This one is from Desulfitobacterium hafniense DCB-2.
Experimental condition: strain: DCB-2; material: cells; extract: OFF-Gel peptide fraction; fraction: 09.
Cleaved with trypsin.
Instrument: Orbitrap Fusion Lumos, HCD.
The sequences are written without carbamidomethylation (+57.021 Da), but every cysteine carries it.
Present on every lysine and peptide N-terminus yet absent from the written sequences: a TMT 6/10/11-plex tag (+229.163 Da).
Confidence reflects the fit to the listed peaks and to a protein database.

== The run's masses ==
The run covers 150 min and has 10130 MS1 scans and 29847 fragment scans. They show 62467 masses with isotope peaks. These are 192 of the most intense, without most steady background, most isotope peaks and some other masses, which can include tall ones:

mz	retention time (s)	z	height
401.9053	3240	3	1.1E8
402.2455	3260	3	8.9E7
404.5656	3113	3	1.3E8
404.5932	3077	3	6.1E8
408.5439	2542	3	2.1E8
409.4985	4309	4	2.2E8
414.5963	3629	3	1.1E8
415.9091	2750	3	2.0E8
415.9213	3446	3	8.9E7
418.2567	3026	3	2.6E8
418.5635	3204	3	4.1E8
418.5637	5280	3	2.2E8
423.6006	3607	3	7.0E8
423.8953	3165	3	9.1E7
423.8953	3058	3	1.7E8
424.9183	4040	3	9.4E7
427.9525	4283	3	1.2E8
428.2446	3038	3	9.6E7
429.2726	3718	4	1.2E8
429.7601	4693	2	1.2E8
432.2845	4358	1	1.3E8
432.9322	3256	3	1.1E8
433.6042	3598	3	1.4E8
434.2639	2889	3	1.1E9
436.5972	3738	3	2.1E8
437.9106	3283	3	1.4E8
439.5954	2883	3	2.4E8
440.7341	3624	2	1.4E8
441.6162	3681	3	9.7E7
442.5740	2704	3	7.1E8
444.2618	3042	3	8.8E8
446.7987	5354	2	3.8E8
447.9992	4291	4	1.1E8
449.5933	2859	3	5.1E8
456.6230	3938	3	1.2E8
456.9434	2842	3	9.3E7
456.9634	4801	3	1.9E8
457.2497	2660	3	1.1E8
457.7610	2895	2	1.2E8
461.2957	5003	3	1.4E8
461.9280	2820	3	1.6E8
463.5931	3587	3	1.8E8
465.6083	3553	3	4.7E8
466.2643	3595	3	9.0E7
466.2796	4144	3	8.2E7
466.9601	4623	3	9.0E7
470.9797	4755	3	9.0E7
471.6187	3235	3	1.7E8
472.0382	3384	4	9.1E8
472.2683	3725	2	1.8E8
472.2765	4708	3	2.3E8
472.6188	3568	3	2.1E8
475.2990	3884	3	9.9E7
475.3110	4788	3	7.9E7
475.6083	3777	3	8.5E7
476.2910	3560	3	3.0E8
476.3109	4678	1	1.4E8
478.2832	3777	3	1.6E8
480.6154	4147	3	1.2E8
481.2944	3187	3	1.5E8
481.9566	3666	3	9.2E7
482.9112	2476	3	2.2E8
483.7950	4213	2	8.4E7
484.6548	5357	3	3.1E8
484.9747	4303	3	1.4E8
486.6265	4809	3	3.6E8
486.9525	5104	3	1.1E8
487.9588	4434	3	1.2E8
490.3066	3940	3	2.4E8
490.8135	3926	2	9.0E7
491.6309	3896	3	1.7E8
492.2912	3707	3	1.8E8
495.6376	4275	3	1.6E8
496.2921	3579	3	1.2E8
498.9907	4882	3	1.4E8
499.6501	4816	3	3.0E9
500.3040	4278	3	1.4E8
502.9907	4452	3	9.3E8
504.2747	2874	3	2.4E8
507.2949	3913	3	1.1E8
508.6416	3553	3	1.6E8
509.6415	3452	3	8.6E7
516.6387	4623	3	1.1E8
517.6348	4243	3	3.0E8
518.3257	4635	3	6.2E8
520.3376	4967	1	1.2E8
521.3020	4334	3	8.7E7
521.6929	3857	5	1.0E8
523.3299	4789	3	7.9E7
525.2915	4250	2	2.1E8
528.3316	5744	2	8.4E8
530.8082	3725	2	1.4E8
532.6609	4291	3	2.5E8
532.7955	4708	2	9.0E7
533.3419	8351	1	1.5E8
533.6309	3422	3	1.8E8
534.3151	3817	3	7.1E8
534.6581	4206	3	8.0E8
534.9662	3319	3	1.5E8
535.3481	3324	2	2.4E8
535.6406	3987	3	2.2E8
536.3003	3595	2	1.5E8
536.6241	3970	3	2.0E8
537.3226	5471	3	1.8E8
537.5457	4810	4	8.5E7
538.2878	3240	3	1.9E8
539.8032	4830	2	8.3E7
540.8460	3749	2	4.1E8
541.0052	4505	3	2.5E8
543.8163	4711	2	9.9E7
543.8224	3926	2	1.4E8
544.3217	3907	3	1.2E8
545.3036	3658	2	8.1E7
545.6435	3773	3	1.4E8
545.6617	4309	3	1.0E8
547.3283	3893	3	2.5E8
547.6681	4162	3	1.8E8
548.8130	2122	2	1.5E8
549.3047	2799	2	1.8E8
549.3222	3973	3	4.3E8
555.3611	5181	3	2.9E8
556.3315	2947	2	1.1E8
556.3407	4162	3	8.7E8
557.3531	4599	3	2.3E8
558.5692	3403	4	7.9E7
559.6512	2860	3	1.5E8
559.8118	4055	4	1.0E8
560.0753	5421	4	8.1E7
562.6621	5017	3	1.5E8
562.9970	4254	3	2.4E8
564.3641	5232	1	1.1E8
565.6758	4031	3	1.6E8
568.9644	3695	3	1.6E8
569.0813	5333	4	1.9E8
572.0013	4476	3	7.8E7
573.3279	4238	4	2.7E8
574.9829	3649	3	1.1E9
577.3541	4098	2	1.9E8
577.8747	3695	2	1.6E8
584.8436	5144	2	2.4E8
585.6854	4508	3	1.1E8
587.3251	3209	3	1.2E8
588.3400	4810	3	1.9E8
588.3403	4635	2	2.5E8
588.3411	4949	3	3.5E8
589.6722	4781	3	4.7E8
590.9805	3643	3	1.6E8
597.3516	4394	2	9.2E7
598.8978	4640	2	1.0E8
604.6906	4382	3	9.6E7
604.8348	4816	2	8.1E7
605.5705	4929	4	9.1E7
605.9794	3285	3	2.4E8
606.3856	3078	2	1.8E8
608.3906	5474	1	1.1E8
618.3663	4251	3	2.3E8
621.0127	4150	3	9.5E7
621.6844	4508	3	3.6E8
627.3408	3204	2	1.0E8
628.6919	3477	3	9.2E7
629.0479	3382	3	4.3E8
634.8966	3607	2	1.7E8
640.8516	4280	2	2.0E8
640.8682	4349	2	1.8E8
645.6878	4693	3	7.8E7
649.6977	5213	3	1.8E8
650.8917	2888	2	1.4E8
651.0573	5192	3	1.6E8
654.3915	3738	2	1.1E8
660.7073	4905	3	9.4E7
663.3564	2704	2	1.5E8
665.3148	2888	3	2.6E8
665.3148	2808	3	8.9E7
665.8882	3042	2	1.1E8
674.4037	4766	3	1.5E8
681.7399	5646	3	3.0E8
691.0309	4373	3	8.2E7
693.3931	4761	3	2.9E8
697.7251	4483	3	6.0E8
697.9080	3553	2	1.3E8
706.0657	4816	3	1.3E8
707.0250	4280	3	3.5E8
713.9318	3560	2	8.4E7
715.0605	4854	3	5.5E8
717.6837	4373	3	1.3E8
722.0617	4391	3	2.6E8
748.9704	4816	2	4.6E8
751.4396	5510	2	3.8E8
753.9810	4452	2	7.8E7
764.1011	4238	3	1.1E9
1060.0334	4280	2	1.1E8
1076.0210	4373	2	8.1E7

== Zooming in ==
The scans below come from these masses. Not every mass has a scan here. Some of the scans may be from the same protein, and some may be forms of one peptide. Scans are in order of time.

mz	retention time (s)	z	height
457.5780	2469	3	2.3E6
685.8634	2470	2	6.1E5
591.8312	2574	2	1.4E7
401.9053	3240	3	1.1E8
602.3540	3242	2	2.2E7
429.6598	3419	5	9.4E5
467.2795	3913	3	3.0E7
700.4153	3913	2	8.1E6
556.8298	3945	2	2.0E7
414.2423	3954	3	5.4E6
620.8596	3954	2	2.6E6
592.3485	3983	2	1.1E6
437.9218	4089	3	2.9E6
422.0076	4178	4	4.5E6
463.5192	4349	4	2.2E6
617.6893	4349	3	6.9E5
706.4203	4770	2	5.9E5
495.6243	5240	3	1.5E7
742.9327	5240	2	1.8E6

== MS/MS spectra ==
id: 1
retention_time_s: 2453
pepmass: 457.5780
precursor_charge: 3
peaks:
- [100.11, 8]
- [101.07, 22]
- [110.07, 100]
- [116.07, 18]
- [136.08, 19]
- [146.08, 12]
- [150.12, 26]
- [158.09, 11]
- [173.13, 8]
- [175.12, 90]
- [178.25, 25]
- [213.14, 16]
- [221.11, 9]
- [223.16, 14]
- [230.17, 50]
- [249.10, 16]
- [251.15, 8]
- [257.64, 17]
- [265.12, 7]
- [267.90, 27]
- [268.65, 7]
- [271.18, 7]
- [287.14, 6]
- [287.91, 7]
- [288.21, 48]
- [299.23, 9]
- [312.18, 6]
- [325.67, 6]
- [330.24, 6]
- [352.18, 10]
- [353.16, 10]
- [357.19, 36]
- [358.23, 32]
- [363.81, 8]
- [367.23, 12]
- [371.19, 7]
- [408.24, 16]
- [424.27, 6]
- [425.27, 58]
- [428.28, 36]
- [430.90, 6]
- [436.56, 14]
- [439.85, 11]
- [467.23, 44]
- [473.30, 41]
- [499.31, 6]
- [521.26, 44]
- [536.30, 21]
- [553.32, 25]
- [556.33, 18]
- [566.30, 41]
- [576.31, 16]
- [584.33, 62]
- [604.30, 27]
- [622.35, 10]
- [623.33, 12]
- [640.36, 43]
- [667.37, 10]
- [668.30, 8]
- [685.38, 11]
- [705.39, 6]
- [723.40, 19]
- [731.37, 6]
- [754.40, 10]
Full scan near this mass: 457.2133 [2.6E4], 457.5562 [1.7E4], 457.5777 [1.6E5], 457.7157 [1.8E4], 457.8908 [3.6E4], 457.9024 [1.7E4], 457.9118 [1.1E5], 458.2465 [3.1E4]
Peak labels: [(175.12, "y1 +R"), (288.21, "y2 +I"), (425.27, "y3 +H"), (213.14, "y3++"), (553.32, "y4 +Q"), (640.36, "y5 +S"), (584.33, "b3 +PEQ"), (731.37, "b4 +M[Oxidation]"), (158.09, "y1-NH3"), (271.18, "y2-NH3"), (408.24, "y3-NH3"), (536.30, "y4-NH3"), (268.65, "y4-NH3++"), (622.35, "y5-H2O"), (623.33, "y5-NH3"), (723.40, "y6-CH4SO"), (667.37, "b4-CH4SO"), (754.40, "b5-CH4SO"), (299.23, "a1"), (428.28, "a2"), (556.33, "a3"), (223.16, "internal HI-CO"), (251.15, "internal HI"), (353.16, "internal SQH"), (101.07, "imm(Q)"), (110.07, "imm(H)"), (230.17, "whole tag")]
Likeliest peptide: PEQM[Oxidation]SQHIR
Conf.: confident, 99%
Close rivals: -

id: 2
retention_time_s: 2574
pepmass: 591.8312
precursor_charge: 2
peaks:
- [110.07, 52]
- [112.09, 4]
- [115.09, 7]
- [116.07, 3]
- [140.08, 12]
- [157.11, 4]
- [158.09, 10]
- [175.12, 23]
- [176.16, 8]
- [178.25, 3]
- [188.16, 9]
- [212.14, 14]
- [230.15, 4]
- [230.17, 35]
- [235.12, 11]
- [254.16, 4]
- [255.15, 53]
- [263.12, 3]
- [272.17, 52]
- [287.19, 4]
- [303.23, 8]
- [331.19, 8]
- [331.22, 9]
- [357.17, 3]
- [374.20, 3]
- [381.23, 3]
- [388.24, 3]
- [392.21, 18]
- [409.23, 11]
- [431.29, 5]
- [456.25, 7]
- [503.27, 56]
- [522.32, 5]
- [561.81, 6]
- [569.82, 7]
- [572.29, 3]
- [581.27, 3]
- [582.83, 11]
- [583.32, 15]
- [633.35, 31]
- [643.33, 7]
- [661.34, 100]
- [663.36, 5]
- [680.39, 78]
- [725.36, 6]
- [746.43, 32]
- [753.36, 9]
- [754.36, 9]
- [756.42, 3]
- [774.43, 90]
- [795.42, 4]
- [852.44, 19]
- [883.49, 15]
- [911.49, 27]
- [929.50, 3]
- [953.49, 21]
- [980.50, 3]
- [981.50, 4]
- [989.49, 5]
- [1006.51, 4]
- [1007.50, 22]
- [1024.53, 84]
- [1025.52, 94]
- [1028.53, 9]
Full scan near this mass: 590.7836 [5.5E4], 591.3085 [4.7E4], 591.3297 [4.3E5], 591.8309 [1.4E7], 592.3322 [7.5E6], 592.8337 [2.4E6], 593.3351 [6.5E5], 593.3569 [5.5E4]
Peak labels: [(175.12, "y1 +R"), (272.17, "y2 +P"), (409.23, "y3 +H"), (522.32, "y4 +I"), (680.39, "y6 +SA"), (795.42, "y7 +D"), (852.44, "y8 +G"), (331.22, "b1 +T"), (388.24, "b2 +G"), (503.27, "b3 +D"), (661.34, "b5 +SA"), (774.43, "b6 +I"), (911.49, "b7 +H"), (456.25, "b7++"), (157.11, "y1-H2O"), (158.09, "y1-NH3"), (254.16, "y2-H2O"), (255.15, "y2-NH3"), (392.21, "y3-NH3"), (663.36, "y6-NH3"), (572.29, "b4-H2O"), (643.33, "b5-H2O"), (756.42, "b6-H2O"), (303.23, "a1"), (633.35, "a5"), (746.43, "a6"), (883.49, "a7"), (582.83, "precursor-H2O++"), (583.32, "precursor-NH3++"), (235.12, "internal HP"), (110.07, "imm(H)"), (112.09, "imm(R-NH3)"), (230.17, "whole tag")]
Likeliest peptide: TGDSAIHPR
Conf.: confident, 99%
Close rivals: -

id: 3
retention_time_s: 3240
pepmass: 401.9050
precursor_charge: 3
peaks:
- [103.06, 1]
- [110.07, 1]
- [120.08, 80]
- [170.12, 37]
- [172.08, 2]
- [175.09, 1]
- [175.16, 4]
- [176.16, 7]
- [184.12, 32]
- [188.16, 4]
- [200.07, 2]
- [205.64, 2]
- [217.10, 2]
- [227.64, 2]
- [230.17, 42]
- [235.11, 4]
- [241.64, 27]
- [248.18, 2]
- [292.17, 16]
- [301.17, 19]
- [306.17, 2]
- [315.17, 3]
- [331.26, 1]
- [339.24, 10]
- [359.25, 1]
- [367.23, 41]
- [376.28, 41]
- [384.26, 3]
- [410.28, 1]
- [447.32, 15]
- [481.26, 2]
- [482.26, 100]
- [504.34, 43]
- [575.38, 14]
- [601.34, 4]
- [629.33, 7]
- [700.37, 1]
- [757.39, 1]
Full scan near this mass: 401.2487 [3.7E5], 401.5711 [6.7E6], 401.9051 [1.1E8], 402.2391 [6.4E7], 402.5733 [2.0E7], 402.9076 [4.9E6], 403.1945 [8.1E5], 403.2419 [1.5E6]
Peak labels: [(376.28, "y1 +K"), (447.32, "y2 +A"), (504.34, "y3 +G"), (575.38, "y4 +A"), (367.23, "b1 +H"), (184.12, "b1++"), (482.26, "b2 +D"), (241.64, "b2++"), (629.33, "b3 +F"), (315.17, "b3++"), (700.37, "b4 +A"), (757.39, "b5 +G"), (359.25, "y1-NH3"), (306.17, "b3-H2O++"), (339.24, "a1"), (601.34, "a3"), (110.07, "imm(H)"), (120.08, "imm(F)"), (230.17, "whole tag")]
Likeliest peptide: HDFAGAK
Conf.: confident, 99%
Close rivals: -

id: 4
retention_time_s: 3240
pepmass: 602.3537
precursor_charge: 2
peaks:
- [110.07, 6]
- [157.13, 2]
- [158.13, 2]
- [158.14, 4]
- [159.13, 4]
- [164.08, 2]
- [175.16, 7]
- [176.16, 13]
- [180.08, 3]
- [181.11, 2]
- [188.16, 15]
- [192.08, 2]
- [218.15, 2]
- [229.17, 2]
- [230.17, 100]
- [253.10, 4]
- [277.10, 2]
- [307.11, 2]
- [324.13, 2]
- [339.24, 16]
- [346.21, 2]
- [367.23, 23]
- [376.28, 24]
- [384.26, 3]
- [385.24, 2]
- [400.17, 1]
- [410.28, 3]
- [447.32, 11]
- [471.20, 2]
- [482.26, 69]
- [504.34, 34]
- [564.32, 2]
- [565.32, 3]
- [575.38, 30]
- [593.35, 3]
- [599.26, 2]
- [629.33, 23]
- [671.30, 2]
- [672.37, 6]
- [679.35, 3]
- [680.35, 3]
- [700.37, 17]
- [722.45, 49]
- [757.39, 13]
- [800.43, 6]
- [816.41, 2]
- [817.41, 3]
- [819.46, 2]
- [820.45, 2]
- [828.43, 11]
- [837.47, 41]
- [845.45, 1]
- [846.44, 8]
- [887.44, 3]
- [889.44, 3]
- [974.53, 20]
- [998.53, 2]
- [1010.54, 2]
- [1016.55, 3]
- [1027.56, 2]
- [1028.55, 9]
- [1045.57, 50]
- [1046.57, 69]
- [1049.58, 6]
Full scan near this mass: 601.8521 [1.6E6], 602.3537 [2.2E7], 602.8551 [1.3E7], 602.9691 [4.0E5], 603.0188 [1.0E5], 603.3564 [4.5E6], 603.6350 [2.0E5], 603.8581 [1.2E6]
The same neutral mass as scan 3, in a different charge state and at about the same time. Shared peaks include that scan's b2, b3, b4, b5, y1, y2, y3 and y4.
Peak labels: [(376.28, "y1 +K"), (447.32, "y2 +A"), (504.34, "y3 +G"), (575.38, "y4 +A"), (722.45, "y5 +F"), (837.47, "y6 +D"), (367.23, "b1 +H"), (482.26, "b2 +D"), (629.33, "b3 +F"), (700.37, "b4 +A"), (757.39, "b5 +G"), (828.43, "b6 +A"), (819.46, "y6-H2O"), (820.45, "y6-NH3"), (339.24, "a1"), (672.37, "a4"), (800.43, "a6"), (593.35, "precursor-H2O++"), (110.07, "imm(H)"), (230.17, "whole tag")]
Likeliest peptide: HDFAGAK
Conf.: confident, 99%
Close rivals: -

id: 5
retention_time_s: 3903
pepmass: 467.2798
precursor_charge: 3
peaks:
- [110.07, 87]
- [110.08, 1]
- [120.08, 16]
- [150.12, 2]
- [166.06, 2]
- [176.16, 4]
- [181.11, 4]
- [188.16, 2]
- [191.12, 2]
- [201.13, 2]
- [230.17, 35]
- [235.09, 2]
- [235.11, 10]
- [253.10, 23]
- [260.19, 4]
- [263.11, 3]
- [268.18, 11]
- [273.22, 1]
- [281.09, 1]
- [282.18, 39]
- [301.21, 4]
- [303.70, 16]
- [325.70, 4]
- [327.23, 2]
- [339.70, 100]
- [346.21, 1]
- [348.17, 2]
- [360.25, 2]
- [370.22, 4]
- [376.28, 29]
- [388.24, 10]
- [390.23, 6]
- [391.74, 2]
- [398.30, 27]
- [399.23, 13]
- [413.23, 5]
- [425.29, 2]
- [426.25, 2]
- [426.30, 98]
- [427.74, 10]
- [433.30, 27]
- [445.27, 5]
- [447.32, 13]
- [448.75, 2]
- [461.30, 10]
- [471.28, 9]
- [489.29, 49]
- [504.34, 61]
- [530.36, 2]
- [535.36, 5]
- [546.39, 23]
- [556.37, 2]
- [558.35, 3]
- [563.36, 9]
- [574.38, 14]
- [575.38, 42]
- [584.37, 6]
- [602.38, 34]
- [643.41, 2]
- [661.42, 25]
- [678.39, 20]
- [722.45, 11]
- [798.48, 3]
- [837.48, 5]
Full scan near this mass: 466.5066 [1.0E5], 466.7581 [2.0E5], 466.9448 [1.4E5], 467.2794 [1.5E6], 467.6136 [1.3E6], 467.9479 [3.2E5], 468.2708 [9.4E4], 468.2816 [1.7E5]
Relative to scan 3, the neutral mass is about 196.12 Da heavier. The peaks in common include that scan's y1, y2, y3 and y4. Moved by the same mass, divided by the ion's charge: that scan's b1 to 563.36 (b3 here), b1++ to 282.18 (b3++ here), b2 to 678.39 (b4 here), b2++ to 339.70 (b4++ here), b3++ to 413.23 (b5++ here).
Peak labels: [(376.28, "y1 +K"), (447.32, "y2 +A"), (504.34, "y3 +G"), (575.38, "y4 +A"), (722.45, "y5 +F"), (837.48, "y6 +D"), (327.23, "b1 +P"), (426.30, "b2 +V"), (563.36, "b3 +H"), (282.18, "b3++"), (678.39, "b4 +D"), (339.70, "b4++"), (413.23, "b5++ +F"), (448.75, "b6++ +A"), (558.35, "y4-NH3"), (398.30, "a2"), (535.36, "a3"), (235.11, "internal DF-CO"), (253.10, "internal HD"), (263.11, "internal DF"), (110.07, "imm(H)"), (120.08, "imm(F)"), (230.17, "whole tag")]
Likeliest peptide: PVHDFAGAK
Conf.: confident, 99%
Close rivals: -

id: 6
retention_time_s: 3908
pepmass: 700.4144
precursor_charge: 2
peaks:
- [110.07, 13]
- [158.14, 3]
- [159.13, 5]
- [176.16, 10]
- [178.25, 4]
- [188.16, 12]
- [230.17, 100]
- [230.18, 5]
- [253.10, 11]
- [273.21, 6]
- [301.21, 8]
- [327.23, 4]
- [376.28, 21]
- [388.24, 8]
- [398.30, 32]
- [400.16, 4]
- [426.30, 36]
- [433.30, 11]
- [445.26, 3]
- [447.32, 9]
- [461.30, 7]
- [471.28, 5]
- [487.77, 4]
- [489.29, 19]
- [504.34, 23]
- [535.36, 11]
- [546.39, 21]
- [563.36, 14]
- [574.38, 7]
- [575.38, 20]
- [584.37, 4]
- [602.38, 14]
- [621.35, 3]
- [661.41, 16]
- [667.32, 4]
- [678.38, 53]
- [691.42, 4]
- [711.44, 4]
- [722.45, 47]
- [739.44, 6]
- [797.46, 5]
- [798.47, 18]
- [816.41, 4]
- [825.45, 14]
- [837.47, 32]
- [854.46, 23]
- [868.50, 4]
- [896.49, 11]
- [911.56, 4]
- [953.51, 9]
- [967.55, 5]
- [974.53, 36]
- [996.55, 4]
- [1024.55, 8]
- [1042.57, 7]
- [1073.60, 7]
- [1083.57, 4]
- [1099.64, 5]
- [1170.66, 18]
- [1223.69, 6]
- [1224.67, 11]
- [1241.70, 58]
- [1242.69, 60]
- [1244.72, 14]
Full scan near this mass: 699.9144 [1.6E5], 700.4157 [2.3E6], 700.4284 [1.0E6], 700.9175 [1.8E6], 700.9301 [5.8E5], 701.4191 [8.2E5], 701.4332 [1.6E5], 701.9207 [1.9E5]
The same neutral mass as scan 5, at another charge and at about the same time. Recurring here: that scan's b3, b4, y1, y2, y3, y4, y5 and y6.
Peak labels: [(376.28, "y1 +K"), (447.32, "y2 +A"), (504.34, "y3 +G"), (575.38, "y4 +A"), (722.45, "y5 +F"), (837.47, "y6 +D"), (974.53, "y7 +H"), (487.77, "y7++"), (1073.60, "y8 +V"), (327.23, "b1 +P"), (426.30, "b2 +V"), (563.36, "b3 +H"), (678.38, "b4 +D"), (825.45, "b5 +F"), (896.49, "b6 +A"), (953.51, "b7 +G"), (1024.55, "b8 +A"), (398.30, "a2"), (535.36, "a3"), (797.46, "a5"), (868.50, "a6"), (996.55, "a8"), (253.10, "internal HD"), (400.16, "internal HDF"), (110.07, "imm(H)"), (230.17, "whole tag")]
Likeliest peptide: PVHDFAGAK
Conf.: confident, 99%
Close rivals: -

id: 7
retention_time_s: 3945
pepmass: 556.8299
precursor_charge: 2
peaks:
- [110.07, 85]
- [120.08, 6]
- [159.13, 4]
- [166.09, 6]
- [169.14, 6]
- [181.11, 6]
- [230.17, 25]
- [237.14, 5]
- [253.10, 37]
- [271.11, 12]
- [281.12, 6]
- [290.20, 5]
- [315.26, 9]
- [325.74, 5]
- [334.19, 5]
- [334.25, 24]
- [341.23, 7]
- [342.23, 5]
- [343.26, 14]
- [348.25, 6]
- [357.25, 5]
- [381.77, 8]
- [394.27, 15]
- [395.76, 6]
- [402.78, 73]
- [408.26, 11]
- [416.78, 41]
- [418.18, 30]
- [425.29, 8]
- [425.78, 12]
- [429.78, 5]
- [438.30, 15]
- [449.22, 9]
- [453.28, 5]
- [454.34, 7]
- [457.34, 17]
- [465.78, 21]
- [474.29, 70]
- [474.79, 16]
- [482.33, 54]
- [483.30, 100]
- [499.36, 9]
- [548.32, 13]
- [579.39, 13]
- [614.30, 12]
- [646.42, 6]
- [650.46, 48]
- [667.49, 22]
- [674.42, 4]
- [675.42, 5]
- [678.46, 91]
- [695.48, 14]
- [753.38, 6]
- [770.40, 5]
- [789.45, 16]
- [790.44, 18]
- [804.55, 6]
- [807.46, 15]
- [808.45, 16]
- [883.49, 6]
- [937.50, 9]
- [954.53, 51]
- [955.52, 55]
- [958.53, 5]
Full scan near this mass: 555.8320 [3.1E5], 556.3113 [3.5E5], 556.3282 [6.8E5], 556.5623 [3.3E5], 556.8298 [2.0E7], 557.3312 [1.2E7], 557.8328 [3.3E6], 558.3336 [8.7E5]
Peak labels: [(166.09, "y1 +F"), (281.12, "y2 +D"), (418.18, "y3 +H"), (614.30, "y5 +PV"), (770.40, "y6 +R"), (343.26, "b1 +L"), (499.36, "b2 +R"), (695.48, "b4 +PV"), (348.25, "b4++"), (416.78, "b5++ +H"), (474.29, "b6++ +D"), (753.38, "y6-NH3"), (482.33, "b2-NH3"), (579.39, "b3-NH3"), (678.46, "b4-NH3"), (408.26, "b5-NH3++"), (465.78, "b6-NH3++"), (315.26, "a1"), (667.49, "a4"), (548.32, "precursor-NH3++"), (237.14, "internal VH"), (253.10, "internal HD"), (334.19, "internal PVH"), (449.22, "internal PVHD"), (110.07, "imm(H)"), (120.08, "imm(F)"), (230.17, "whole tag")]
Likeliest peptide: LRPVHDF
Conf.: probable, 90%
Close rivals: -

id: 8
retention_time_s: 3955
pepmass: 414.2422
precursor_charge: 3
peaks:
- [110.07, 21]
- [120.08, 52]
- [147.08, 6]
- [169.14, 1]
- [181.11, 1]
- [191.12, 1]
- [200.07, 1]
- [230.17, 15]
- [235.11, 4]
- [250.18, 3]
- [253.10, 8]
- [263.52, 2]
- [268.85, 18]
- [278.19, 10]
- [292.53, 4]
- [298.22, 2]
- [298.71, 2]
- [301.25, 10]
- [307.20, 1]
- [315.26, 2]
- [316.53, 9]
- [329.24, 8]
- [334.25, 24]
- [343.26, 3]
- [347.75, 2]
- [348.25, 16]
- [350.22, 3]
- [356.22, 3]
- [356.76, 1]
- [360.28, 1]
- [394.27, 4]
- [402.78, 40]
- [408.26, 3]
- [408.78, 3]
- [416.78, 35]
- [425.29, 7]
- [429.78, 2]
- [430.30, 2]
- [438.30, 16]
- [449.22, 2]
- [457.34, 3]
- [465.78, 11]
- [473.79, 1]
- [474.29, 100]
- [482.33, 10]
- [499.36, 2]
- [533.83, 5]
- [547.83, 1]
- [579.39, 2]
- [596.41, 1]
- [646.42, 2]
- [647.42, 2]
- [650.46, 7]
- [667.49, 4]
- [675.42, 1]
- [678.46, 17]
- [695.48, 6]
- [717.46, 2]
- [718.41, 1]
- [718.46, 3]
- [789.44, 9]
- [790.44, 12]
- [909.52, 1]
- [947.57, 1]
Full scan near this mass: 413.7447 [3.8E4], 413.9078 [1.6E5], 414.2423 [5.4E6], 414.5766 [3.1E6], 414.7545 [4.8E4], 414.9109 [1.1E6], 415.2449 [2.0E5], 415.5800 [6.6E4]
Relative to scan 7, this peptide measures about 128.06 Da heavier. Recurring here: that scan's b1, b2, b4, b4++, b5++ and b6++.
Peak labels: [(147.08, "y2 +AG"), (343.26, "b1 +L"), (499.36, "b2 +R"), (250.18, "b2++"), (596.41, "b3 +P"), (298.71, "b3++"), (695.48, "b4 +V"), (348.25, "b4++"), (416.78, "b5++ +H"), (947.57, "b6 +D"), (474.29, "b6++"), (547.83, "b7++ +F"), (482.33, "b2-NH3"), (579.39, "b3-NH3"), (678.46, "b4-NH3"), (408.26, "b5-NH3++"), (465.78, "b6-NH3++"), (315.26, "a1"), (667.49, "a4"), (253.10, "internal HD"), (449.22, "internal PVHD"), (110.07, "imm(H)"), (120.08, "imm(F)"), (230.17, "whole tag")]
Likeliest peptide: LRPVHDFAG
Conf.: confident, 99%
Close rivals: -

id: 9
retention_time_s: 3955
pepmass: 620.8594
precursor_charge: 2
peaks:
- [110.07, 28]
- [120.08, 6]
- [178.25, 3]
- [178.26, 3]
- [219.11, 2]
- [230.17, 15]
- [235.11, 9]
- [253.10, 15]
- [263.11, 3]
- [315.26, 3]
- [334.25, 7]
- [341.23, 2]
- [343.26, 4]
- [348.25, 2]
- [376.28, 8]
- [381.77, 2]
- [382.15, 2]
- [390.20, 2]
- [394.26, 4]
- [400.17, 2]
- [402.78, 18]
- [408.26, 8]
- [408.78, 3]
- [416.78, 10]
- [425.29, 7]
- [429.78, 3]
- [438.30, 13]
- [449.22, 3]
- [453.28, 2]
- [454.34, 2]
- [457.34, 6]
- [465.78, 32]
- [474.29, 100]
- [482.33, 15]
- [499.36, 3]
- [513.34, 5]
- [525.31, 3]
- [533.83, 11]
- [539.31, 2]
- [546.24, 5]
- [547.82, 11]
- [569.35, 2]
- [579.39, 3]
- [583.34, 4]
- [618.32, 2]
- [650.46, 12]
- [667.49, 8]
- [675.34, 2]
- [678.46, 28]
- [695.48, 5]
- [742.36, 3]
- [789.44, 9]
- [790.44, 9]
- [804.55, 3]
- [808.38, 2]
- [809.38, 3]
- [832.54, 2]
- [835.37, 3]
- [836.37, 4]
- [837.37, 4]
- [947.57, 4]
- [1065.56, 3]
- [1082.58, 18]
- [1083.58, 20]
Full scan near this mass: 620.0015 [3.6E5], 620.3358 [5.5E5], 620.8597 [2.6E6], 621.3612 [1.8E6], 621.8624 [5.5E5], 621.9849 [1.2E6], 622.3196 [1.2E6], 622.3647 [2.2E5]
Same neutral mass as scan 8, in a different charge state and at about the same time. The peaks in common include that scan's b1, b2, b4, b4++, b5++, b6, b6++ and b7++.
Peak labels: [(546.24, "y5"), (742.36, "y7 +PV"), (343.26, "b1 +L"), (499.36, "b2 +R"), (695.48, "b4 +PV"), (348.25, "b4++"), (832.54, "b5 +H"), (416.78, "b5++"), (947.57, "b6 +D"), (474.29, "b6++"), (547.82, "b7++ +F"), (583.34, "b8++ +A"), (482.33, "b2-NH3"), (579.39, "b3-NH3"), (678.46, "b4-NH3"), (408.26, "b5-NH3++"), (465.78, "b6-NH3++"), (539.31, "b7-NH3++"), (315.26, "a1"), (667.49, "a4"), (804.55, "a5"), (219.11, "internal FA"), (235.11, "internal DF-CO"), (253.10, "internal HD"), (263.11, "internal DF"), (400.17, "internal HDF"), (449.22, "internal PVHD"), (110.07, "imm(H)"), (120.08, "imm(F)"), (230.17, "whole tag")]
Likeliest peptide: LRPVHDFAG
Conf.: confident, 99%
Close rivals: -

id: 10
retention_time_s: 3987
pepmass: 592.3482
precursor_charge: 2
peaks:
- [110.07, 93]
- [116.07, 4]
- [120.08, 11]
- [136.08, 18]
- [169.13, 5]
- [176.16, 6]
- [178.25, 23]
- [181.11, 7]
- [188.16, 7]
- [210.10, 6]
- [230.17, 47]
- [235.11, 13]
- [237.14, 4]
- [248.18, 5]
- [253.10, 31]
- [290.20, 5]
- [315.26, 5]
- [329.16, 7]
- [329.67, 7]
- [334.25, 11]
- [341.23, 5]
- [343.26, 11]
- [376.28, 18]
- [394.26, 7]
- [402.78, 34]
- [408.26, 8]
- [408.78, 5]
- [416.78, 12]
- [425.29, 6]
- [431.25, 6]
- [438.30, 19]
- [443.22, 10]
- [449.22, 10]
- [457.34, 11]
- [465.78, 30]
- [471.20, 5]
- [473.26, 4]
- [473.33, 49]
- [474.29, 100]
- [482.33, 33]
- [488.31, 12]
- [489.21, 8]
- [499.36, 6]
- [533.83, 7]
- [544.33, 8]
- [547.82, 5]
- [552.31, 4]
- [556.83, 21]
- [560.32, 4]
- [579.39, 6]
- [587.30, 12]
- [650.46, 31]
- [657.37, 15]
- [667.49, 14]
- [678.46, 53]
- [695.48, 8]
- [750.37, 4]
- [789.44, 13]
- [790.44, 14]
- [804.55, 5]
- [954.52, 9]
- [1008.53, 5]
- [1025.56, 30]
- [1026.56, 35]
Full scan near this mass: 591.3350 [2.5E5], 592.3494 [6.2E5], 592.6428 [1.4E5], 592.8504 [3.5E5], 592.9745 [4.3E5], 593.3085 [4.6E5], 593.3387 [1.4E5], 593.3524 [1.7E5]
Compared with scan 9, this peptide measures about 57.02 Da lighter. Recurring here: that scan's b1, b2, b4, b5++, b6++ and b7++. Shifted by that mass: scan 9's y5 to 489.21 (y4 here).
Peak labels: [(489.21, "y4"), (343.26, "b1 +L"), (499.36, "b2 +R"), (695.48, "b4 +PV"), (416.78, "b5++ +H"), (474.29, "b6++ +D"), (547.82, "b7++ +F"), (471.20, "y4-H2O"), (482.33, "b2-NH3"), (579.39, "b3-NH3"), (678.46, "b4-NH3"), (408.26, "b5-NH3++"), (465.78, "b6-NH3++"), (315.26, "a1"), (667.49, "a4"), (449.22, "internal PVHD"), (110.07, "imm(H)"), (120.08, "imm(F)"), (230.17, "whole tag")]
Likeliest peptide: LRPVHDFA
Conf.: confident, 99%
Close rivals: -

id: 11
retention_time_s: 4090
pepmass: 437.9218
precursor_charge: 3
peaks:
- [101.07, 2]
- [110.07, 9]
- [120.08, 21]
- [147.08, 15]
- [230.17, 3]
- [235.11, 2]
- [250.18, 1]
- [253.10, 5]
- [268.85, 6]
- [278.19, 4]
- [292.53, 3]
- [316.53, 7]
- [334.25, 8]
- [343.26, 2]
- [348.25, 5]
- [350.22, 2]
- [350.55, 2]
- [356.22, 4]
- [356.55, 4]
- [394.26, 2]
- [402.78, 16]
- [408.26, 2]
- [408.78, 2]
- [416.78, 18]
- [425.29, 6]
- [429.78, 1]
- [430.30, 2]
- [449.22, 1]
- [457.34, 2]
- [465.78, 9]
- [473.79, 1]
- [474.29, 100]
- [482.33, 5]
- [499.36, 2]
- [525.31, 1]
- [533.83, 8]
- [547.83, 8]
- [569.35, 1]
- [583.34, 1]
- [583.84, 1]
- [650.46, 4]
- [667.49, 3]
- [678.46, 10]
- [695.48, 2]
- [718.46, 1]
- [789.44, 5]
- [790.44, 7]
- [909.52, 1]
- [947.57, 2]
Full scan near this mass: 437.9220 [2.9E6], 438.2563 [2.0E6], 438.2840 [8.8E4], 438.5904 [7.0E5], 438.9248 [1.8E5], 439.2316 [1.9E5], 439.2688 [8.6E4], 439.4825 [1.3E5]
Against scan 8, the neutral mass is about 71.04 Da heavier. Recurring here: scan 8's b2, b2++, b4, b4++, b5++, b6, b6++ and b7++.
Peak labels: [(147.08, "y2 +GA"), (343.26, "b1 +L"), (499.36, "b2 +R"), (250.18, "b2++"), (695.48, "b4 +PV"), (348.25, "b4++"), (416.78, "b5++ +H"), (947.57, "b6 +D"), (474.29, "b6++"), (547.83, "b7++ +F"), (583.34, "b8++ +A"), (482.33, "b2-NH3"), (678.46, "b4-NH3"), (408.26, "b5-NH3++"), (465.78, "b6-NH3++"), (667.49, "a4"), (253.10, "internal HD"), (449.22, "internal PVHD"), (110.07, "imm(H)"), (120.08, "imm(F)"), (230.17, "whole tag"), (583.84, "b8++ isotope")]
Likeliest peptide: LRPVHDFAGA
Conf.: confident, 99%
Close rivals: -

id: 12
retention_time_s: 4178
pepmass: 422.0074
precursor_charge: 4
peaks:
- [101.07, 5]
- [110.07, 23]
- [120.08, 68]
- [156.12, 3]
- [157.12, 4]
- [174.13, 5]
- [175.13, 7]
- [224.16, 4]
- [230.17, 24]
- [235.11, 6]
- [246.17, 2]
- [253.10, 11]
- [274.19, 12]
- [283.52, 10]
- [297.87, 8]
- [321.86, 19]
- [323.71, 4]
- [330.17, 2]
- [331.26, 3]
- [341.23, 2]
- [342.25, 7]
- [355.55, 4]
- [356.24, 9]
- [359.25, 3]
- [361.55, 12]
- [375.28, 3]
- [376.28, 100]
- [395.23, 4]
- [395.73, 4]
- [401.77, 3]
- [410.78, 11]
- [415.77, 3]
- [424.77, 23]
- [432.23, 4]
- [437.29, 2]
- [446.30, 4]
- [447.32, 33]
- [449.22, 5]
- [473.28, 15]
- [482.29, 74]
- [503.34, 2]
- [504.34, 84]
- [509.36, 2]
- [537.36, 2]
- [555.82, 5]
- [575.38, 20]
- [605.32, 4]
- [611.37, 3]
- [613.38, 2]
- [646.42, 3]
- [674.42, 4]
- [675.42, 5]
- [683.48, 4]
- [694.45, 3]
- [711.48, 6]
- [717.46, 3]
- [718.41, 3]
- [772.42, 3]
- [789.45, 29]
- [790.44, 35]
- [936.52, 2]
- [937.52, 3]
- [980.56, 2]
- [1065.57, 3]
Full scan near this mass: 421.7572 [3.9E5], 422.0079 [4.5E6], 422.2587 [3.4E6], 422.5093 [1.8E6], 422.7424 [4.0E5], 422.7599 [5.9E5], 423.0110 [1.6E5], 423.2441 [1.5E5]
Compared with scan 5, this peptide measures about 285.18 Da heavier. Shared peaks include scan 5's y1, y2, y3 and y4. Shifted by that mass, divided by the ion's charge: scan 5's b2 to 711.48 (b4 here), b3++ to 424.77 (b5++ here), b4++ to 482.29 (b6++ here), b5++ to 555.82 (b7++ here).
Peak labels: [(376.28, "y1 +K"), (447.32, "y2 +A"), (224.16, "y2++"), (504.34, "y3 +G"), (575.38, "y4 +A"), (711.48, "b4"), (356.24, "b4++"), (424.77, "b5++ +H"), (283.52, "b5+++"), (482.29, "b6++ +D"), (321.86, "b6+++"), (555.82, "b7++ +F"), (359.25, "y1-NH3"), (694.45, "b4-NH3"), (415.77, "b5-H2O++"), (473.28, "b6-H2O++"), (683.48, "a4"), (253.10, "internal HD"), (110.07, "imm(H)"), (120.08, "imm(F)"), (230.17, "whole tag")]
Likeliest peptide: LRP[Oxidation]VHDFAGAK
Conf.: likely, 65%
Close rivals: -

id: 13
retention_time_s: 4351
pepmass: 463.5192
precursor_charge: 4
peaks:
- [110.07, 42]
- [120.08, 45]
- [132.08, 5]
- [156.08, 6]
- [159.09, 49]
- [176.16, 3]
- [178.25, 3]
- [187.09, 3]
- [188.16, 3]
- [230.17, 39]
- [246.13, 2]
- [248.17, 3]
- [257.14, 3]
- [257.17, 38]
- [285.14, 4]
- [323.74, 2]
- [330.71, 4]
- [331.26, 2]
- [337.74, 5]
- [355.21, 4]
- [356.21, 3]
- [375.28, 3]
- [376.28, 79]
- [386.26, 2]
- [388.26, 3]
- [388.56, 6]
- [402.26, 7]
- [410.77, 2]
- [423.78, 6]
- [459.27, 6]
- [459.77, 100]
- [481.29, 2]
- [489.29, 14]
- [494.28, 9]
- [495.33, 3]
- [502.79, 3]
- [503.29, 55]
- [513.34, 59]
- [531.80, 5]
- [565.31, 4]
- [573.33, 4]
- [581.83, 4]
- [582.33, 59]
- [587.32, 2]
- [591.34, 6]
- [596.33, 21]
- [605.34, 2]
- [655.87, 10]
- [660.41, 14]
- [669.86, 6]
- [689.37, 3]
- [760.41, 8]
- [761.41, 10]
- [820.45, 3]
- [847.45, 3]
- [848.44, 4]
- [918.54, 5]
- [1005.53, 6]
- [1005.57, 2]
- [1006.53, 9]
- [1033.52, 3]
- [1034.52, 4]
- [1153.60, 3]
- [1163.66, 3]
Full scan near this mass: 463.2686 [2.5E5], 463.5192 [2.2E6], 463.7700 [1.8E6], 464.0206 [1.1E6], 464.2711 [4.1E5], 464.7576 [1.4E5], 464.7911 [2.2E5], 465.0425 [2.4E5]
Peak labels: [(376.28, "y1 +K"), (513.34, "y2 +H"), (257.17, "y2++"), (660.41, "y3 +F"), (330.71, "y3++"), (337.74, "b2++ +SK"), (402.26, "b3++ +E"), (918.54, "b4 +D"), (459.77, "b4++"), (1005.57, "b5 +S"), (503.29, "b5++"), (596.33, "b6++ +W"), (669.86, "b7++ +F"), (495.33, "y2-H2O"), (494.28, "b5-H2O++"), (587.32, "b6-H2O++"), (257.14, "internal FH-CO"), (285.14, "internal FH"), (689.37, "internal KEDS"), (110.07, "imm(H)"), (120.08, "imm(F)"), (159.09, "imm(W)"), (230.17, "whole tag")]
Likeliest peptide: SKEDSWFHK
Conf.: confident, 99%
Close rivals: -

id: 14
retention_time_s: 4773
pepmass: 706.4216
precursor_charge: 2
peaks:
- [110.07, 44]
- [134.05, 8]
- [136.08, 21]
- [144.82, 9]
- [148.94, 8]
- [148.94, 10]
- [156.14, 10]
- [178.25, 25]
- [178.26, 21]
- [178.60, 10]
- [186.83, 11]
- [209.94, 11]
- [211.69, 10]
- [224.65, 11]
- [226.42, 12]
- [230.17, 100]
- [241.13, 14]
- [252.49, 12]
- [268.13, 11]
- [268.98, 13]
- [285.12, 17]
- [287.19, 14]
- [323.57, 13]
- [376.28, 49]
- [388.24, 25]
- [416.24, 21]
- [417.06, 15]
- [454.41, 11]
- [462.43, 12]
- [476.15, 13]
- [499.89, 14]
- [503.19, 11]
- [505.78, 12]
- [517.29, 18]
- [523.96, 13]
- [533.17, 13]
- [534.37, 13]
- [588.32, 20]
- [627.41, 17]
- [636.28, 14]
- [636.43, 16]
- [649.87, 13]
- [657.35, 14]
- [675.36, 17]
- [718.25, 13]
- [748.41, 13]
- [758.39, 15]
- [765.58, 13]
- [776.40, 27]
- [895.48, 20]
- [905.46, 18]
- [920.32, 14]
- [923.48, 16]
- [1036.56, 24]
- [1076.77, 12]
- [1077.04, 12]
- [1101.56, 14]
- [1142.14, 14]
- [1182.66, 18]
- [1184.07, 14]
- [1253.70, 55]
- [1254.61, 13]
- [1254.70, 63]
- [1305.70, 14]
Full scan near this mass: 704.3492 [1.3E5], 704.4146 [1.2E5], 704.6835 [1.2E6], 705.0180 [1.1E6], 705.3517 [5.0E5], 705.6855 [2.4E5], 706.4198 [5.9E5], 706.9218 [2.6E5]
Peak labels: [(376.28, "y1 +K"), (636.43, "y3 +FL"), (287.19, "b1 +G"), (416.24, "b2 +E"), (517.29, "b3 +T"), (588.32, "b4 +A"), (675.36, "b5 +S"), (776.40, "b6 +T"), (923.48, "b7 +F"), (1036.56, "b8 +L"), (657.35, "b5-H2O"), (758.39, "b6-H2O"), (905.46, "b7-H2O"), (388.24, "a2"), (748.41, "a6"), (895.48, "a7"), (230.17, "whole tag")]
Likeliest peptide: GETASTFLK
Conf.: confident, 99%
Close rivals: -

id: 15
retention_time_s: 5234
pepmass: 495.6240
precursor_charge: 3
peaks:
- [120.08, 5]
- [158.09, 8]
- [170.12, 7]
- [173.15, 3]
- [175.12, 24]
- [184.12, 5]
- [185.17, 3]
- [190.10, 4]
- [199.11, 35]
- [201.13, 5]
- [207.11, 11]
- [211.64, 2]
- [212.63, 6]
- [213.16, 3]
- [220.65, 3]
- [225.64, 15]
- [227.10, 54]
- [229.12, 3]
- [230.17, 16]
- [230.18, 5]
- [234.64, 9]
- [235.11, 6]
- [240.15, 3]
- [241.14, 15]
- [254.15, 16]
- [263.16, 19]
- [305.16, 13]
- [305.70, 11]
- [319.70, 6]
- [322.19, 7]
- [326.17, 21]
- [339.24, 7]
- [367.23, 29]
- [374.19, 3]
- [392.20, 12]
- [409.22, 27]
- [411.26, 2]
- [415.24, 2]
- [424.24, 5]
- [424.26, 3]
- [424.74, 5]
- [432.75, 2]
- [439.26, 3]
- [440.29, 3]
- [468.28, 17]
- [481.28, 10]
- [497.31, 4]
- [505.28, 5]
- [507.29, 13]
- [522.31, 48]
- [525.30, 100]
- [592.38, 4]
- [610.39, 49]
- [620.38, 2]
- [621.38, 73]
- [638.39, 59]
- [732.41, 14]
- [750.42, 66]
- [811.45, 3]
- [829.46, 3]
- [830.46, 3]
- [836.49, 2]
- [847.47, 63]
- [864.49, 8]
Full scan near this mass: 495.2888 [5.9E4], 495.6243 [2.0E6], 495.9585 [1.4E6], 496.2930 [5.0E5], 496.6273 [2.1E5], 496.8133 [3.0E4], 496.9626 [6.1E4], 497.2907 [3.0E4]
Peak labels: [(175.12, "y1 +R"), (322.19, "y2 +F"), (409.22, "y3 +S"), (522.31, "y4 +L"), (621.38, "y5 +V"), (750.42, "y6 +E"), (847.47, "y7 +P"), (424.24, "y7++"), (367.23, "b1 +H"), (184.12, "b1++"), (468.28, "b2 +T"), (234.64, "b2++"), (525.30, "b3 +G"), (263.16, "b3++"), (638.39, "b4 +L"), (319.70, "b4++"), (864.49, "b6 +PE"), (432.75, "b6++"), (158.09, "y1-NH3"), (305.16, "y2-NH3"), (392.20, "y3-NH3"), (505.28, "y4-NH3"), (732.41, "y6-H2O"), (829.46, "y7-H2O"), (830.46, "y7-NH3"), (415.24, "y7-H2O++"), (225.64, "b2-H2O++"), (507.29, "b3-H2O"), (254.15, "b3-H2O++"), (620.38, "b4-H2O"), (339.24, "a1"), (440.29, "a2"), (497.31, "a3"), (610.39, "a4"), (836.49, "a6"), (185.17, "internal VL-CO"), (199.11, "internal PE-CO"), (201.13, "internal LS"), (207.11, "internal SF-CO"), (213.16, "internal VL"), (227.10, "internal PE"), (229.12, "internal EV"), (235.11, "internal SF"), (326.17, "internal PEV"), (439.26, "internal LPEV"), (120.08, "imm(F)"), (230.17, "whole tag"), (424.74, "y7++ isotope")]
Likeliest peptide: HTGLPEVLSFR
Conf.: confident, 99%
Close rivals: -

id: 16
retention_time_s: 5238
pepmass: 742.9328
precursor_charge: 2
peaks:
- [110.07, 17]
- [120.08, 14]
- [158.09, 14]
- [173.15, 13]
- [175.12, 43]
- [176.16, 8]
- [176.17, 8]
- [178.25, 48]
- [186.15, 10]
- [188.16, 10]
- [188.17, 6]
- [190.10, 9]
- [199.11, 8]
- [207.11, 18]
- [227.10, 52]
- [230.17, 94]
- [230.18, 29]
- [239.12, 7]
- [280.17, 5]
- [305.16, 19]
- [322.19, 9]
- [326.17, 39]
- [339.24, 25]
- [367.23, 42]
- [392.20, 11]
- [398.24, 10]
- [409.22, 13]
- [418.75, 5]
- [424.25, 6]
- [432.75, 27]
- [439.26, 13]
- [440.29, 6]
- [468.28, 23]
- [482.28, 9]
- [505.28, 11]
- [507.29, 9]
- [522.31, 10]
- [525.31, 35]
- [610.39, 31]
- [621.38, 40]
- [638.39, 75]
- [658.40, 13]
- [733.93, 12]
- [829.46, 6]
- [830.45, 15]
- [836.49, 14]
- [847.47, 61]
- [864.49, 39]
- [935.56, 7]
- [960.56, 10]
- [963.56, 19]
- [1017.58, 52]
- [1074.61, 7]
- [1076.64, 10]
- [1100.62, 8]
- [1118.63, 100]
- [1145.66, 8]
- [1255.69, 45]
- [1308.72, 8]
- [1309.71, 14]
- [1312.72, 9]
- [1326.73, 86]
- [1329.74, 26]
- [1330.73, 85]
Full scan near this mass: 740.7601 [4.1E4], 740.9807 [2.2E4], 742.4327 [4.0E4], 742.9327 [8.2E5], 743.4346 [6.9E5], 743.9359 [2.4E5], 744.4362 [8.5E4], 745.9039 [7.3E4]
Same neutral mass as scan 15, in a different charge state and at about the same time. The peaks in common include that scan's b6, b6++, y1, y2, y3, y4, y5 and y7.
Peak labels: [(175.12, "y1 +R"), (322.19, "y2 +F"), (409.22, "y3 +S"), (522.31, "y4 +L"), (621.38, "y5 +V"), (847.47, "y7 +PE"), (960.56, "y8 +L"), (1017.58, "y9 +G"), (1118.63, "y10 +T"), (367.23, "b1 +H"), (468.28, "b2 +T"), (525.31, "b3 +G"), (638.39, "b4 +L"), (864.49, "b6 +PE"), (432.75, "b6++"), (963.56, "b7 +V"), (482.28, "b7++"), (1076.64, "b8 +L"), (158.09, "y1-NH3"), (305.16, "y2-NH3"), (392.20, "y3-NH3"), (505.28, "y4-NH3"), (829.46, "y7-H2O"), (830.45, "y7-NH3"), (1100.62, "y10-H2O"), (507.29, "b3-H2O"), (1145.66, "b9-H2O"), (339.24, "a1"), (440.29, "a2"), (610.39, "a4"), (836.49, "a6"), (935.56, "a7"), (733.93, "precursor-H2O++"), (199.11, "internal PE-CO"), (227.10, "internal PE"), (326.17, "internal PEV"), (439.26, "internal LPEV"), (110.07, "imm(H)"), (120.08, "imm(F)"), (230.17, "whole tag")]
Likeliest peptide: HTGLPEVLSFR
Conf.: confident, 99%
Close rivals: -

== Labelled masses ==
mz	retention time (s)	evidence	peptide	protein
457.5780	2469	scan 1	PEQM[Oxidation]SQHIR	cprA
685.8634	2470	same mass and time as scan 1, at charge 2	PEQM[Oxidation]SQHIR	cprA
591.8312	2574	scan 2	TGDSAIHPR	cprA
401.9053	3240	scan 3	HDFAGAK	cprA
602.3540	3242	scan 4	HDFAGAK	cprA
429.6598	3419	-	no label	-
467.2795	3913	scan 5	PVHDFAGAK	cprA
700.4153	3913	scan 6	PVHDFAGAK	cprA
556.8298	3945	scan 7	LRPVHDF	cprA
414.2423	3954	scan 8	LRPVHDFAG	cprA
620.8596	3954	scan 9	LRPVHDFAG	cprA
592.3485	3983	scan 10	LRPVHDFA	cprA
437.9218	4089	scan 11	LRPVHDFAGA	cprA
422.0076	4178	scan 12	LRP[Oxidation]VHDFAGAK (uncertain)	cprA, if the peptide is right
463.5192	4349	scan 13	SKEDSWFHK	cprA
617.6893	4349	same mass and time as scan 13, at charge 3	SKEDSWFHK	cprA
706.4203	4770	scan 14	GETASTFLK	cprA
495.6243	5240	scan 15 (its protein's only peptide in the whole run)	HTGLPEVLSFR	lysA (rests on one peptide)
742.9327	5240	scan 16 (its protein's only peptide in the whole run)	HTGLPEVLSFR	lysA (rests on one peptide)

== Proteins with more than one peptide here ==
- Scans 1, 2, 3, 4, 5, 6, 7, 8, 9, 10, 11, 13 and 14: 10 peptides of 3-chloro-4-hydroxyphenylacetate reductive dehalogenase (cprA, P81594). These scans cover residues 59-69, 155-163, 292-300, 391-399 and 408-416 of its 445 residues. Scan 12 may belong here too.